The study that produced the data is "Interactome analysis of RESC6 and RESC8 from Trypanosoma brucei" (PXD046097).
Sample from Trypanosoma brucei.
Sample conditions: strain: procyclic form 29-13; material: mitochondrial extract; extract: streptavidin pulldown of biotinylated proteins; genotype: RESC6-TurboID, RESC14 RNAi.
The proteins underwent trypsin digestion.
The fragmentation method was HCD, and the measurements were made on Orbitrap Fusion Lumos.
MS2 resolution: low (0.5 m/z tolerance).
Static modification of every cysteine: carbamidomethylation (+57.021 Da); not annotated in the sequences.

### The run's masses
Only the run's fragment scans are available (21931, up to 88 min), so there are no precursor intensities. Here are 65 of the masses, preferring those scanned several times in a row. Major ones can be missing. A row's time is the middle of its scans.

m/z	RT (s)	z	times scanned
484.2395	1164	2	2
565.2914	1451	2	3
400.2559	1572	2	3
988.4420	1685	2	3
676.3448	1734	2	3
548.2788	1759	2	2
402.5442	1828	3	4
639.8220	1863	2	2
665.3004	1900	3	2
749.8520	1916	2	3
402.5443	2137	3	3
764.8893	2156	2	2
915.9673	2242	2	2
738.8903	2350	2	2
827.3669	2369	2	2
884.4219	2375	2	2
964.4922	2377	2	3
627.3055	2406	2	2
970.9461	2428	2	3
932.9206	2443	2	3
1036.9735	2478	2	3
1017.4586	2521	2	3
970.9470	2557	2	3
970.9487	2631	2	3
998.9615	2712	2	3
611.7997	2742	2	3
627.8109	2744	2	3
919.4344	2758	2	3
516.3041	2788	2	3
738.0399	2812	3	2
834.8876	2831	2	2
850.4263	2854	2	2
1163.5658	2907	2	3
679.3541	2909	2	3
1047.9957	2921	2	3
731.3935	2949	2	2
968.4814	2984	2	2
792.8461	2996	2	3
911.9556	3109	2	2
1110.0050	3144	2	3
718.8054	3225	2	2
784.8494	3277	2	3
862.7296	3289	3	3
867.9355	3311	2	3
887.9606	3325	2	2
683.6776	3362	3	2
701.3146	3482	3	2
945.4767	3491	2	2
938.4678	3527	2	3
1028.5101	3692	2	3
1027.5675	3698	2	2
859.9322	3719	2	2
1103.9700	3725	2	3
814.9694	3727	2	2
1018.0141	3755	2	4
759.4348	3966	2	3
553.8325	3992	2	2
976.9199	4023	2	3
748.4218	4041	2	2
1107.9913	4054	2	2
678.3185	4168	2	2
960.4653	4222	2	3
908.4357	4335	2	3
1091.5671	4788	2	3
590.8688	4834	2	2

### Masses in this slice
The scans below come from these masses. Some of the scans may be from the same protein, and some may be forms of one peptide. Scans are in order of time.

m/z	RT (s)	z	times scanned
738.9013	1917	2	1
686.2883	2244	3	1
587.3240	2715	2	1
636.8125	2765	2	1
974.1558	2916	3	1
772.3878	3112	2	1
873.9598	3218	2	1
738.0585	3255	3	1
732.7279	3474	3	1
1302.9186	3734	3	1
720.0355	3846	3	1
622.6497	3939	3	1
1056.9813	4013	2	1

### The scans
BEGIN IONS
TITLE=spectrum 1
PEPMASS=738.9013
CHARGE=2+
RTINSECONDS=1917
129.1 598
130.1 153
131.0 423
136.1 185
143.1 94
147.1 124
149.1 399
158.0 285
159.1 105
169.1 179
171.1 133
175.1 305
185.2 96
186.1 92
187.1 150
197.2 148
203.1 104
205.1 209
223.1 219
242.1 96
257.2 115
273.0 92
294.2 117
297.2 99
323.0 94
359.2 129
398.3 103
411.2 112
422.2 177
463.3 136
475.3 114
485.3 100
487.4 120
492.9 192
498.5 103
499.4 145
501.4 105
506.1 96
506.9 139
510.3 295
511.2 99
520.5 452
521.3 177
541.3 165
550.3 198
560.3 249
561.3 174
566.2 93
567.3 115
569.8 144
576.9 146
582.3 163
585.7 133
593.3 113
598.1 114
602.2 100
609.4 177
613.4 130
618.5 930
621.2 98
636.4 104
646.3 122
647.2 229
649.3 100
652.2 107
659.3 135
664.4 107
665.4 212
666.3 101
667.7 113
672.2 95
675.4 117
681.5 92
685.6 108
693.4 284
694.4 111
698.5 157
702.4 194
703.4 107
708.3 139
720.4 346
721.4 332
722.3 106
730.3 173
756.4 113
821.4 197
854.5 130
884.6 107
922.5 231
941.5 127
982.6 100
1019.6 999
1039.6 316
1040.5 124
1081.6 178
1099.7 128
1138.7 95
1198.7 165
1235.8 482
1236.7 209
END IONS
Annotated peaks: y(1) at 175.1 | y(3) at 359.2 | y(6) at 698.5 | y(8) at 854.5 | y(10) at 982.6 | y(11) at 1039.6 | y(11) 2+ at 520.5 | y(12) at 1138.7 | y(13) at 1235.8 | y(13) 2+ at 618.5 | b(2) at 143.1 | b(3) at 242.1 | y(11) isotope at 1040.5 | y(13) isotope at 1236.7
Leading candidate: AAVPVGGAGVHSDALR
Estimated probability: 99%

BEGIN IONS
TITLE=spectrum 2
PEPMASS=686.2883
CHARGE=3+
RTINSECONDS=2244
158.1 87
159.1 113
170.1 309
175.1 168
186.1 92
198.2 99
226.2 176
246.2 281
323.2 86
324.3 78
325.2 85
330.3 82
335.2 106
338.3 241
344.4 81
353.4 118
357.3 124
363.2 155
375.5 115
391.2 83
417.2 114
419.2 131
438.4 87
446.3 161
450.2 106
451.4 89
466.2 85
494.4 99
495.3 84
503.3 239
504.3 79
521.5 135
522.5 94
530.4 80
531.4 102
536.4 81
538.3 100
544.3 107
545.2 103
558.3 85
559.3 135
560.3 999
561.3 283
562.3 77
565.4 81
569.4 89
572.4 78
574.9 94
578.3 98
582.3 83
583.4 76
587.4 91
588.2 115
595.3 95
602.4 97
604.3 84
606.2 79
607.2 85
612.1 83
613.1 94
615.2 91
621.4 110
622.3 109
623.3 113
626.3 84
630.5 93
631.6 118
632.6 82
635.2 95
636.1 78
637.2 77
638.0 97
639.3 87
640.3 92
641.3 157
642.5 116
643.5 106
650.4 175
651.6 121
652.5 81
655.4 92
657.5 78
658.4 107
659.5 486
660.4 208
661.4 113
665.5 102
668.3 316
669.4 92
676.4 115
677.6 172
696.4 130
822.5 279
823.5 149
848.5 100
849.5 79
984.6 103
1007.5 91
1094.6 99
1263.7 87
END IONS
Annotated peaks: no ion series assigned
Leading candidate: unknown

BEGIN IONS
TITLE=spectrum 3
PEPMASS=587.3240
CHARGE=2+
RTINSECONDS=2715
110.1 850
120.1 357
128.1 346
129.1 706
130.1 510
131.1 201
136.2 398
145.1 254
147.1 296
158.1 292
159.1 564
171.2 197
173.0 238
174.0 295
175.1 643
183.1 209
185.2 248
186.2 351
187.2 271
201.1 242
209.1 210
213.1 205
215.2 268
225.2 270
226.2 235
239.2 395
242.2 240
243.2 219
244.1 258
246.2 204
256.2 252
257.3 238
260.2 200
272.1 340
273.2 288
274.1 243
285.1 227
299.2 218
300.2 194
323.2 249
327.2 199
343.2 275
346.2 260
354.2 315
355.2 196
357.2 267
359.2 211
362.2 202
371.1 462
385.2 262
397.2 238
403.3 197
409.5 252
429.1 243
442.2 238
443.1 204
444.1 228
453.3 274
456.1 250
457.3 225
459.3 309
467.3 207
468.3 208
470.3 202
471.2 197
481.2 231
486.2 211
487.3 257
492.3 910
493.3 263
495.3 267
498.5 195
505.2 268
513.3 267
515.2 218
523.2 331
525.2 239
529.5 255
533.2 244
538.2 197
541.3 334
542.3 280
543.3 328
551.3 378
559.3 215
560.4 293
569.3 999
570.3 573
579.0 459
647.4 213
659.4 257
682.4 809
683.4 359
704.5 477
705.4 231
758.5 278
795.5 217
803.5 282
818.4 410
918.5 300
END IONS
Annotated peaks: y(1) at 175.1 | y(4) at 492.3 | y(6) at 704.5 | y(7) at 803.5 | y(8) at 918.5 | b(2) at 256.2 | b(3) at 371.1 | b(4) at 470.3 | b(6) at 682.4 | b(7) at 795.5 | y(2)-NH3 at 215.2 | y(3)-NH3 at 362.2 | b(2)-NH3 at 239.2 | b(3)-NH3 at 354.2 | b(4)-NH3 at 453.3 | a(3) at 343.2 | immonium F at 120.1 | y(4) isotope at 493.3 | b(6) isotope at 683.4 | y(6) isotope at 705.4
Leading candidate: VRDVPDLFGR
Estimated probability: 99%

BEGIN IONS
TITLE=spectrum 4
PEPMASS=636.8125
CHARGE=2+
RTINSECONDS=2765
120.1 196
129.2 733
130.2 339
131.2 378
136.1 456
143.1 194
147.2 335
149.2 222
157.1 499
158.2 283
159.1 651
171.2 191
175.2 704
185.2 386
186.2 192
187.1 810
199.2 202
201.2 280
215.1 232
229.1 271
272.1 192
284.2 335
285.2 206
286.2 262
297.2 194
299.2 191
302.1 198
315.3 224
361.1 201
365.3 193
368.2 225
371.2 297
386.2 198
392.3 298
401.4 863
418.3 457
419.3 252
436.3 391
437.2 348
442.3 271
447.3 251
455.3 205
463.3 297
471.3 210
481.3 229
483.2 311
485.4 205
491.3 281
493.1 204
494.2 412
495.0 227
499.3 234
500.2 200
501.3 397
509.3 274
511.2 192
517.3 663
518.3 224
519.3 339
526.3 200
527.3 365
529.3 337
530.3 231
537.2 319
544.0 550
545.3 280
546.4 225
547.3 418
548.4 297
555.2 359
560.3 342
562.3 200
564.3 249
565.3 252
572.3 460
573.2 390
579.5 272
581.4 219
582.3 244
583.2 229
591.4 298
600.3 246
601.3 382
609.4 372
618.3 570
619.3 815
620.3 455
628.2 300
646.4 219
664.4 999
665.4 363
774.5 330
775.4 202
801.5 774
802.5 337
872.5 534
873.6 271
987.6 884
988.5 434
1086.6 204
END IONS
Annotated peaks: y(1) at 175.2 | y(3) at 418.3 | y(4) at 517.3 | y(5) at 664.4 | y(6) at 801.5 | y(7) at 872.5 | y(8) at 987.6 | y(9) at 1086.6 | y(9) 2+ at 544.0 | y(10) 2+ at 579.5 | b(2) at 187.1 | b(3) at 286.2 | b(6) at 609.4 | y(1)-H2O at 157.1 | b(6)-H2O at 591.4 | a(6) at 581.4 | y(6) 2+ or b(4) at 401.4 | precursor-H2O 2+ at 628.2 | immonium F at 120.1 | y(4) isotope at 518.3 | y(5) isotope at 665.4 | y(6) isotope at 802.5 | y(7) isotope at 873.6 | y(8) isotope at 988.5
Leading candidate: DAVDAHFVGWR
Estimated probability: 99%

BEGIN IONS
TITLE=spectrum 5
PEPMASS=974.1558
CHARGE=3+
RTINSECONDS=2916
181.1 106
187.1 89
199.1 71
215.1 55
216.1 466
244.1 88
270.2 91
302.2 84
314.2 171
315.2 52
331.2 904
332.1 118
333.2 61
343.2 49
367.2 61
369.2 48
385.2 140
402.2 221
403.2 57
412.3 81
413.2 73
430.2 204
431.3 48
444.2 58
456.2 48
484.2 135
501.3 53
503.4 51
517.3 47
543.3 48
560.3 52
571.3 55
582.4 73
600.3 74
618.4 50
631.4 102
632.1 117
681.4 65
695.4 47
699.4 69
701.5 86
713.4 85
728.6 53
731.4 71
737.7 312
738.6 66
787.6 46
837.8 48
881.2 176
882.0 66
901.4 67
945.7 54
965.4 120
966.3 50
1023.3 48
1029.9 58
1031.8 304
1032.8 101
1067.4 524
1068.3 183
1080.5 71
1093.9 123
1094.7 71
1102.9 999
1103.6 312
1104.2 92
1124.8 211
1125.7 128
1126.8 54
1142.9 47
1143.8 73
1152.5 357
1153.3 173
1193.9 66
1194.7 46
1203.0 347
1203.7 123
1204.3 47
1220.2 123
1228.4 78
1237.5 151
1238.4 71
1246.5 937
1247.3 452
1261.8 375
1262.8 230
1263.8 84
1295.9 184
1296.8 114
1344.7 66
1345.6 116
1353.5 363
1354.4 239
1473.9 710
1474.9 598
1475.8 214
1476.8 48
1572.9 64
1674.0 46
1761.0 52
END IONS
Annotated peaks: y(4) at 503.4 | y(6) at 701.5 | y(10) at 1124.8 | y(11) at 1261.8 | y(13) at 1473.9 | y(13) 2+ at 737.7 | y(14) at 1572.9 | y(15) at 1674.0 | y(15) 2+ at 837.8 | y(16) at 1761.0 | y(16) 2+ at 881.2 | y(17) 2+ at 945.7 | y(19) 2+ at 1031.8 | y(20) 2+ at 1067.4 | y(21) 2+ at 1102.9 | y(22) 2+ at 1152.5 | y(23) 2+ at 1203.0 | y(24) 2+ at 1246.5 | y(25) 2+ at 1295.9 | y(26) 2+ at 1353.5 | b(2) at 216.1 | b(3) at 331.2 | b(4) at 430.2 | b(5) at 517.3 | b(6) at 618.4 | b(2)-NH3 at 199.1 | b(3)-NH3 at 314.2 | b(4)-H2O at 412.3 | b(6)-H2O at 600.3 | b(7)-H2O at 699.4 | a(4) at 402.2 | b(4) isotope at 431.3 | y(10) isotope at 1125.7 | y(11) isotope at 1262.8 | y(13) isotope at 1474.9
Leading candidate: SQDVSTVAADGESTVPDHGPLRPTGLWK
Estimated probability: 99%

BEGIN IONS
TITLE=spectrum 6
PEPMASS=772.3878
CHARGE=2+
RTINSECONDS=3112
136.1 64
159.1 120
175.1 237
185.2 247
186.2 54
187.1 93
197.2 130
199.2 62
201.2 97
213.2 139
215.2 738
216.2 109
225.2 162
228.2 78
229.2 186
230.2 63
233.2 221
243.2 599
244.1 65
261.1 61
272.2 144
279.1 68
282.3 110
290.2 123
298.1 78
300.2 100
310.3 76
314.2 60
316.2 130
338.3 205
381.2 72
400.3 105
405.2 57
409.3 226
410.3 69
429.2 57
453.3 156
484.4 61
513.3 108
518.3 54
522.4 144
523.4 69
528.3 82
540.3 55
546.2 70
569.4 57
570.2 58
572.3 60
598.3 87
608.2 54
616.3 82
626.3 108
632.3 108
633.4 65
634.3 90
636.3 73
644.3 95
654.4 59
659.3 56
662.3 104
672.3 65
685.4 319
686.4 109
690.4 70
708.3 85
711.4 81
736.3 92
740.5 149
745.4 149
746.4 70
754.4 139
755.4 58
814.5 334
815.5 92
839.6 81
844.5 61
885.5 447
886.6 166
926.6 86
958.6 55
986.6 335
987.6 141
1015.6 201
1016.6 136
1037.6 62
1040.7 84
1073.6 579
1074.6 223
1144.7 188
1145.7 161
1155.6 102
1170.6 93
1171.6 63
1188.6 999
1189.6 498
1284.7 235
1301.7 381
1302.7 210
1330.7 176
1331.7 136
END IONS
Annotated peaks: y(1) at 175.1 | y(3) at 409.3 | y(4) at 522.4 | y(5) at 685.4 | y(6) at 814.5 | y(7) at 885.5 | y(8) at 986.6 | y(9) at 1073.6 | y(10) at 1188.6 | y(11) at 1301.7 | b(2) at 243.2 | b(6) at 659.3 | b(2)-H2O at 225.2 | b(4)-H2O at 453.3 | b(5)-H2O at 540.3 | a(2) at 215.2 | y(2) or b(3)-H2O at 338.3 | immonium Y at 136.1 | y(3) isotope at 410.3 | y(5) isotope at 686.4 | y(6) isotope at 815.5 | y(7) isotope at 886.6 | y(8) isotope at 987.6 | y(9) isotope at 1074.6 | y(10) isotope at 1189.6 | y(11) isotope at 1302.7
Leading candidate: ELIDSTAEYIAYR
Estimated probability: 99%

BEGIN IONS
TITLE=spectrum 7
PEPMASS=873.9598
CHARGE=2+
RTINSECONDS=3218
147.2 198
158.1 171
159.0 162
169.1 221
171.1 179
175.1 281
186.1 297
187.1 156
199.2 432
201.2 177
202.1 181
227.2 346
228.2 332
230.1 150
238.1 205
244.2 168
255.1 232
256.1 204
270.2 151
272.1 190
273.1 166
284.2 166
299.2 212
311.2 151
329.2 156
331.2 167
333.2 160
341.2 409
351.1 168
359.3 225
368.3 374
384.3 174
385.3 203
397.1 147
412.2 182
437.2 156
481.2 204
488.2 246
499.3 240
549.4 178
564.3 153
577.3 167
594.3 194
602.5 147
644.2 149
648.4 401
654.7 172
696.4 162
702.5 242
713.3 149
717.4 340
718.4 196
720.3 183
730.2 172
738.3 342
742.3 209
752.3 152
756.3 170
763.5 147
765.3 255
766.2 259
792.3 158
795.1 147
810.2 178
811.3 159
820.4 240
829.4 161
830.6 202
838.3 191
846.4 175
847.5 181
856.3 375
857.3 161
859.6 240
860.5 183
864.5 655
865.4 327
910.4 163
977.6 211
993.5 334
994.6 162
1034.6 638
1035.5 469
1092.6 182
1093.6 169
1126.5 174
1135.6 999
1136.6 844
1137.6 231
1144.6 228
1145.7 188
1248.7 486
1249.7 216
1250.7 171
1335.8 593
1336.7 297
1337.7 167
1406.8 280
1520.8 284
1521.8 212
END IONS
Annotated peaks: y(1) at 175.1 | y(3) at 359.3 | y(5) at 648.4 | y(6) at 763.5 | y(7) at 864.5 | y(8) at 977.6 | y(9) at 1034.6 | y(10) at 1135.6 | y(11) at 1248.7 | y(12) at 1335.8 | y(13) at 1406.8 | y(14) at 1520.8 | b(2) at 227.2 | b(3) at 341.2 | b(4) at 412.2 | b(5) at 499.3 | y(1)-NH3 at 158.1 | b(5)-H2O at 481.2 | b(7)-NH3 at 696.4 | a(2) at 199.2 | a(4) at 384.3 | y(9) isotope at 1035.5 | y(10) isotope at 1136.6 | y(11) isotope at 1249.7 | y(12) isotope at 1336.7 | y(14) isotope at 1521.8
Leading candidate: ILNASLTGITDECLAR
Estimated probability: 99%

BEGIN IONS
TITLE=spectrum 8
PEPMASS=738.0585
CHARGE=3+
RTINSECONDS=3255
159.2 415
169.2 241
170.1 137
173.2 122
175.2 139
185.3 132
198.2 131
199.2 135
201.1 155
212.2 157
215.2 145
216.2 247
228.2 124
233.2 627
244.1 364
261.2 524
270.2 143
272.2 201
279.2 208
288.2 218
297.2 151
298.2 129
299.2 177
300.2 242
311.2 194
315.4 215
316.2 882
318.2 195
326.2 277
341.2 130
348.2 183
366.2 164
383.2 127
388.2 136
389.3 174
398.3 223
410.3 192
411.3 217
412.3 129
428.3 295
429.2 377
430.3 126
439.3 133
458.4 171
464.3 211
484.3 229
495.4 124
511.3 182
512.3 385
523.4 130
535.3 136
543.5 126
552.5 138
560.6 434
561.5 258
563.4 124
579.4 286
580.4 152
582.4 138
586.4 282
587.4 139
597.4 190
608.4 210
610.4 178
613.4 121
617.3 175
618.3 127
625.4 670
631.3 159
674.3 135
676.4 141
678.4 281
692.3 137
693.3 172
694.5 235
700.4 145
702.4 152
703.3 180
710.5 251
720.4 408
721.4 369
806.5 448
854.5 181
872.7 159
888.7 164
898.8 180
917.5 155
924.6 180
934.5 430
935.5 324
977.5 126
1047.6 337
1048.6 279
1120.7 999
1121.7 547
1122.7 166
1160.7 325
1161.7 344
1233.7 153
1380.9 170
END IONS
Annotated peaks: y(1) at 175.2 | y(3) at 388.2 | y(5) at 586.4 | y(6) at 700.4 | y(8) at 924.6 | y(9) 2+ at 512.3 | y(10) at 1120.7 | y(10) 2+ at 560.6 | y(11) at 1233.7 | y(11) 2+ at 617.3 | y(12) at 1380.9 | y(17) 2+ at 898.8 | b(2) at 261.2 | b(3) at 318.2 | y(2)-NH3 at 272.2 | b(3)-H2O at 300.2 | a(2) at 233.2 | y(5) isotope at 587.4 | y(10) isotope at 1121.7
Leading candidate: M(ox)LGVGASSLFLPVSHNPTVNR
Estimated probability: 99%

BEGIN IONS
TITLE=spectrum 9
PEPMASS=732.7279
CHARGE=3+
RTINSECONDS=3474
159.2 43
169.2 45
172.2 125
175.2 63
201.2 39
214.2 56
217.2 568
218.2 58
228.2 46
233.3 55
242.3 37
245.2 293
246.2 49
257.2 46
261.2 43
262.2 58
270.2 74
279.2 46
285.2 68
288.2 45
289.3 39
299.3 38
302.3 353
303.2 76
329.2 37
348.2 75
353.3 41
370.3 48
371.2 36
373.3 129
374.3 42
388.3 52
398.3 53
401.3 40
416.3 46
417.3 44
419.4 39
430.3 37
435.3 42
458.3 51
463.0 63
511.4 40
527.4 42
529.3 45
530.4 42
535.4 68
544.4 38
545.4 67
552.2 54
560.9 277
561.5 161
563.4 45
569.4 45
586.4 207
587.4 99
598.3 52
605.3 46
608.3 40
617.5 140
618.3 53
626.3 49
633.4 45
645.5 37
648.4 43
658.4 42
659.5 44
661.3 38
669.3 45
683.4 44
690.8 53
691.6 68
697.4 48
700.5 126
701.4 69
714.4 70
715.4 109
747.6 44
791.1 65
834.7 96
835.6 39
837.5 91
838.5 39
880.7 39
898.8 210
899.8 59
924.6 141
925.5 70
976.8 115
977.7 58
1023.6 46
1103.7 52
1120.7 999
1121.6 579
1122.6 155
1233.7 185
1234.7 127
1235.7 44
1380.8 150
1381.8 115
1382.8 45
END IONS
Compared with scan 8, the neutral mass is about 15.99 Da lighter. The peaks in common include scan 8's y(6), y(8), y(10), y(10) 2+, y(11), y(11) 2+, y(12) and y(17) 2+. Moved by the same mass: scan 8's b(2) to 245.2, b(3) to 302.3.
Annotated peaks: y(1) at 175.2 | y(3) at 388.3 | y(5) at 586.4 | y(6) at 700.5 | y(7) at 837.5 | y(8) at 924.6 | y(9) at 1023.6 | y(10) at 1120.7 | y(10) 2+ at 560.9 | y(11) at 1233.7 | y(11) 2+ at 617.5 | y(12) at 1380.8 | y(13) 2+ at 747.6 | y(14) 2+ at 791.1 | y(15) 2+ at 834.7 | y(17) 2+ at 898.8 | y(19) 2+ at 976.8 | b(2) at 245.2 | b(3) at 302.3 | b(4) at 401.3 | b(5) at 458.3 | b(6) at 529.3 | y(3)-H2O at 370.3 | y(5)-NH3 at 569.4 | b(6)-H2O at 511.4 | a(2) at 217.2 | a(4) at 373.3 | y(6) isotope at 701.4 | y(7) isotope at 838.5 | y(8) isotope at 925.5 | y(10) isotope at 1121.6 | y(11) isotope at 1234.7 | y(12) isotope at 1381.8
Leading candidate: MLGVGASSLFLPVSHNPTVNR
Estimated probability: 99%

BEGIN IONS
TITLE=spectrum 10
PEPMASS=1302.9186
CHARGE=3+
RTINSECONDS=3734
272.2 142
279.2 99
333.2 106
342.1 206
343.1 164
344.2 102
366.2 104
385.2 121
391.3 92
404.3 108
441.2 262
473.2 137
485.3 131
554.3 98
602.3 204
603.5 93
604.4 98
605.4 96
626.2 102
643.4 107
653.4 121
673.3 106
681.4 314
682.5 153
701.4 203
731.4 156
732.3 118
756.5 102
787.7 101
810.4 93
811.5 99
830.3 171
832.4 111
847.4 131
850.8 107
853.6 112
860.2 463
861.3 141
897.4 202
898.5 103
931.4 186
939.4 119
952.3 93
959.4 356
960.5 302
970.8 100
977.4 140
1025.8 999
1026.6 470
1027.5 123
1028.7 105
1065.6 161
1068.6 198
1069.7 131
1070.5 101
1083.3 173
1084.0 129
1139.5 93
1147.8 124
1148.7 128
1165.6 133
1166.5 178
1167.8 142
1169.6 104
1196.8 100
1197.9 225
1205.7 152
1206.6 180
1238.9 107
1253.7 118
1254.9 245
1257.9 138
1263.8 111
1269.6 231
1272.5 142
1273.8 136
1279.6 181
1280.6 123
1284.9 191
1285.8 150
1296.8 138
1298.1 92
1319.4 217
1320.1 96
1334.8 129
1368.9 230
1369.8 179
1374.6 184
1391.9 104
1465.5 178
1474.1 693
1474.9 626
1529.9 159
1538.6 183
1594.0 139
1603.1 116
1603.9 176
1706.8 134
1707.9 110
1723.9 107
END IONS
Annotated peaks: y(2) at 272.2 | y(5) at 485.3 | y(7) at 681.4 | y(8) at 810.4 | y(9) at 939.4 | y(10) at 1068.6 | y(11) at 1205.7 | y(12) at 1334.8 | y(15) at 1706.8 | y(18) 2+ at 1025.8 | y(19) 2+ at 1083.3 | y(20) 2+ at 1147.8 | y(22) 2+ at 1254.9 | y(23) 2+ at 1319.4 | y(24) 2+ at 1368.9 | y(26) 2+ at 1474.1 | b(4) at 441.2 | b(6) at 701.4 | b(7) at 830.3 | b(8) at 959.4 | b(10) at 1169.6 | b(5)-H2O at 554.3 | b(20)-H2O 2+ at 1148.7 | b(27)-H2O 2+ at 1603.9 | a(6) at 673.3 | a(8) at 931.4 | y(7) isotope at 682.5 | y(10) isotope at 1069.7 | y(15) isotope at 1707.9
Leading candidate: VPEDMEEEPIVEDVEDPFVDQEEHEEEPVAAAPR isolated at M+2
Estimated probability: 65%
Runners-up: VPEDMEEEPIVEDVEDPFVDQ(deam)EEHEEEPVAAAPR isolated at M+1, probability 35%

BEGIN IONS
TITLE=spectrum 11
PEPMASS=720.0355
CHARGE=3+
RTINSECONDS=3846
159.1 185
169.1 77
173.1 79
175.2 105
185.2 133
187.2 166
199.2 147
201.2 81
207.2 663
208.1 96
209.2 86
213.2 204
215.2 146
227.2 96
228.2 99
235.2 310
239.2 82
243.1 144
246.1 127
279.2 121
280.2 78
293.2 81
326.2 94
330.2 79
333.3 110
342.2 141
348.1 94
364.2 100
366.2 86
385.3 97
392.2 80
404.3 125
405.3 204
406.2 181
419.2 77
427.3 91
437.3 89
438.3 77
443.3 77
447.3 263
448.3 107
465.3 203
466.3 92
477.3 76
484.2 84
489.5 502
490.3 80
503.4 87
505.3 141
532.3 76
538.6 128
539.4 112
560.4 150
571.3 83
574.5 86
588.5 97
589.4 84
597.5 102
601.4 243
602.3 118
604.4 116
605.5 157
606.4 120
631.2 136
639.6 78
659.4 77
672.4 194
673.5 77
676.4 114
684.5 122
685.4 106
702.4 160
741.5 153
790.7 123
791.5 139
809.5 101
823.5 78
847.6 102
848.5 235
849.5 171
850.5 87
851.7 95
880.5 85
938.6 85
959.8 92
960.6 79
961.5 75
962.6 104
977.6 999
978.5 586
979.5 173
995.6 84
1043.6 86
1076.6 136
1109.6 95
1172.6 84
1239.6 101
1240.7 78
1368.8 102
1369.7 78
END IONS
Annotated peaks: y(1) at 175.2 | y(2) at 246.1 | y(5) at 601.4 | y(6) at 672.4 | y(7) at 809.5 | y(7) 2+ at 405.3 | y(8) at 880.5 | y(9) at 977.6 | y(9) 2+ at 489.5 | y(10) at 1076.6 | y(11) at 1239.6 | y(12) at 1368.8 | y(13) 2+ at 741.5 | y(15) 2+ at 847.6 | y(17) 2+ at 962.6 | b(2) at 235.2 | b(3) at 364.2 | b(4) at 465.3 | y(2)-H2O at 228.2 | b(5)-H2O at 560.4 | b(6)-H2O at 659.4 | a(2) at 207.2 | a(4) at 437.3 | y(5) isotope at 602.3 | y(6) isotope at 673.5 | y(9) isotope at 978.5 | y(11) isotope at 1240.7 | y(12) isotope at 1369.7
Leading candidate: SFETIVLEYVPAHAPEEAR
Estimated probability: 99%

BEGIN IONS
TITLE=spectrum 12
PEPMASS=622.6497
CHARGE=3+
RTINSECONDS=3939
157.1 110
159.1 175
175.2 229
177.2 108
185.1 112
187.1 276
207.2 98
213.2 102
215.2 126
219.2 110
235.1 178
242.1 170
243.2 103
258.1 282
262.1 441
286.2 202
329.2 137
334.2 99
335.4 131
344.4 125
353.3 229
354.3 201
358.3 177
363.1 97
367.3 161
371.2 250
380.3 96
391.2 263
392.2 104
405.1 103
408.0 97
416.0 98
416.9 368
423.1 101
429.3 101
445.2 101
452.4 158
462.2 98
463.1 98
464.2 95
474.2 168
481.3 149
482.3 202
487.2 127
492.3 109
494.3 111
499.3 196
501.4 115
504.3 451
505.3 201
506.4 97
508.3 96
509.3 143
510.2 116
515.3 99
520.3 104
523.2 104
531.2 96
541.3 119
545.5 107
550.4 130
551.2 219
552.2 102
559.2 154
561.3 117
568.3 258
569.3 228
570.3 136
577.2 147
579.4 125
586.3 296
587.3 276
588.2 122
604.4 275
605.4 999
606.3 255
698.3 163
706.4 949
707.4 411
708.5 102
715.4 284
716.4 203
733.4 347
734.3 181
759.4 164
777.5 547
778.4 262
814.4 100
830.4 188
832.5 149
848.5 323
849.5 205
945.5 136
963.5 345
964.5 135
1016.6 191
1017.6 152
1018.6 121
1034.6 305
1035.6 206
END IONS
Annotated peaks: y(1) at 175.2 | y(2) at 262.1 | y(3) at 391.2 | y(4) at 504.3 | y(5) at 605.4 | y(6) at 706.4 | y(7) at 777.5 | y(8) at 848.5 | y(9) at 963.5 | y(10) at 1034.6 | b(2) at 258.1 | b(3) at 371.2 | b(4) at 499.3 | b(5) at 586.3 | b(6) at 733.4 | b(7) at 832.5 | b(7) 2+ at 416.9 | b(8) 2+ at 452.4 | b(10) 2+ at 545.5 | y(4)-NH3 at 487.2 | y(7)-H2O at 759.4 | b(4)-H2O at 481.3 | b(5)-H2O at 568.3 | b(6)-H2O at 715.4 | b(7)-H2O at 814.4 | y(9) 2+ or b(4)-NH3 at 482.3 | y(4) isotope at 505.3 | y(5) isotope at 606.3 | y(6) isotope at 707.4 | b(6) isotope at 734.3 | y(7) isotope at 778.4 | y(8) isotope at 849.5 | y(9) isotope at 964.5 | y(10) isotope at 1035.6
Leading candidate: QELQSFVADAATTLESR
Estimated probability: 99%

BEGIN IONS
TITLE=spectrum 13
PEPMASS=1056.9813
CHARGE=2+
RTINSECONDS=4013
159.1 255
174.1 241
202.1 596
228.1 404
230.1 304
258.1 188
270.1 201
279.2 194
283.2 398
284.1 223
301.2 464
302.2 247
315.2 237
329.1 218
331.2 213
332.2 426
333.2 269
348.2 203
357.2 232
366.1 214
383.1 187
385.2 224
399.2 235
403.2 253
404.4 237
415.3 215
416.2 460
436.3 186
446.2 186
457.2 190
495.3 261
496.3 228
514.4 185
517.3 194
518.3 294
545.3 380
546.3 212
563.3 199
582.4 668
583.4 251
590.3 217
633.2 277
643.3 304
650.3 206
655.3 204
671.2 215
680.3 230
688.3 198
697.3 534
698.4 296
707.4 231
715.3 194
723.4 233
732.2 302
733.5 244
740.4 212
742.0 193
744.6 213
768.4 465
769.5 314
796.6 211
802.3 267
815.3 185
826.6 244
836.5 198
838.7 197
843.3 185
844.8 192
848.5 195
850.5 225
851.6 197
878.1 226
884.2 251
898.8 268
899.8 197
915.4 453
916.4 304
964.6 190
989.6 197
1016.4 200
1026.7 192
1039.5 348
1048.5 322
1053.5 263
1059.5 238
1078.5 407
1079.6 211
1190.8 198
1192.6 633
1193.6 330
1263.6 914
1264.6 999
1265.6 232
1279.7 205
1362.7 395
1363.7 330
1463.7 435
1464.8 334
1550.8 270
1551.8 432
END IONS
Annotated peaks: y(3) at 332.2 | y(4) at 495.3 | y(5) at 582.4 | y(6) at 697.3 | y(7) at 768.4 | y(8) at 915.4 | y(9) at 1078.5 | y(10) at 1192.6 | y(11) at 1263.6 | y(12) at 1362.7 | y(13) at 1463.7 | y(13) 2+ at 732.2 | y(14) at 1550.8 | b(2) at 202.1 | b(3) at 301.2 | b(4) at 416.2 | b(5) at 563.3 | b(6) at 650.3 | b(8) at 850.5 | y(3)-NH3 at 315.2 | y(6)-NH3 at 680.3 | b(3)-H2O at 283.2 | b(4)-NH3 at 399.2 | b(5)-H2O at 545.3 | b(6)-NH3 at 633.2 | a(2) at 174.1 | a(7) at 723.4 | y(5) isotope at 583.4 | y(6) isotope at 698.4 | y(8) isotope at 916.4 | y(9) isotope at 1079.6 | y(10) isotope at 1193.6 | y(12) isotope at 1363.7 | y(13) isotope at 1464.8
Leading candidate: NSVDFSTVANYFADSYGQK
Estimated probability: 99%

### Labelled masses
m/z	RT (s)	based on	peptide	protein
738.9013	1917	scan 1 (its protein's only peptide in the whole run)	AAVPVGGAGVHSDALR	Tb08.26A17.510 (rests on one peptide)
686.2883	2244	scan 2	unknown	-
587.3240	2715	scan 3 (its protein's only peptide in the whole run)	VRDVPDLFGR	Uncharacterized protein (Q384Q9) (rests on one peptide)
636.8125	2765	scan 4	DAVDAHFVGWR	Tb07.27M11.140
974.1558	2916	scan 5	SQDVSTVAADGESTVPDHGPLRPTGLWK	Uncharacterized protein (Q381W5)
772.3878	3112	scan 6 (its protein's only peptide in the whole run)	ELIDSTAEYIAYR	Uncharacterized protein (Q38D71) (rests on one peptide)
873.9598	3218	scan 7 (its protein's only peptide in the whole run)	ILNASLTGITDECLAR	Tb07.43M14.360 (rests on one peptide)
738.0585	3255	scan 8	M(ox)LGVGASSLFLPVSHNPTVNR	Uncharacterized protein (Q381W5)
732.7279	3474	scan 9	MLGVGASSLFLPVSHNPTVNR	Uncharacterized protein (Q381W5)
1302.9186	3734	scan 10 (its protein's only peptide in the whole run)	VPEDMEEEPIVEDVEDPFVDQEEHEEEPVAAAPR isolated at M+2 (uncertain)	Tb08.26A17.510 (rests on one peptide)
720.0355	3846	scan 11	SFETIVLEYVPAHAPEEAR	Tb07.27M11.140
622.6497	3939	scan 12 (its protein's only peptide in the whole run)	QELQSFVADAATTLESR	Uncharacterized protein (Q383L9) (rests on one peptide)
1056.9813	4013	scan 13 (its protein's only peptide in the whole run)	NSVDFSTVANYFADSYGQK	Tb05.45E22.350 (rests on one peptide)

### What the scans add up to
- Scans 1 and 10: 2 peptides of Primase C-terminal 2 domain-containing protein (Tb08.26A17.510, Q57XD4). These scans cover residues 67-82 and 153-186 of its 629 residues.
- Scans 4 and 11: 2 peptides of Uncharacterized protein (Tb07.27M11.140, Q57WU2). These scans cover residues 77-95 and 216-226 of its 360 residues.
- Scans 5, 8 and 9: 2 peptides of Uncharacterized protein (Tb11.01.6320, Q381W5). These scans cover residues 95-122 and 468-488 of its 547 residues.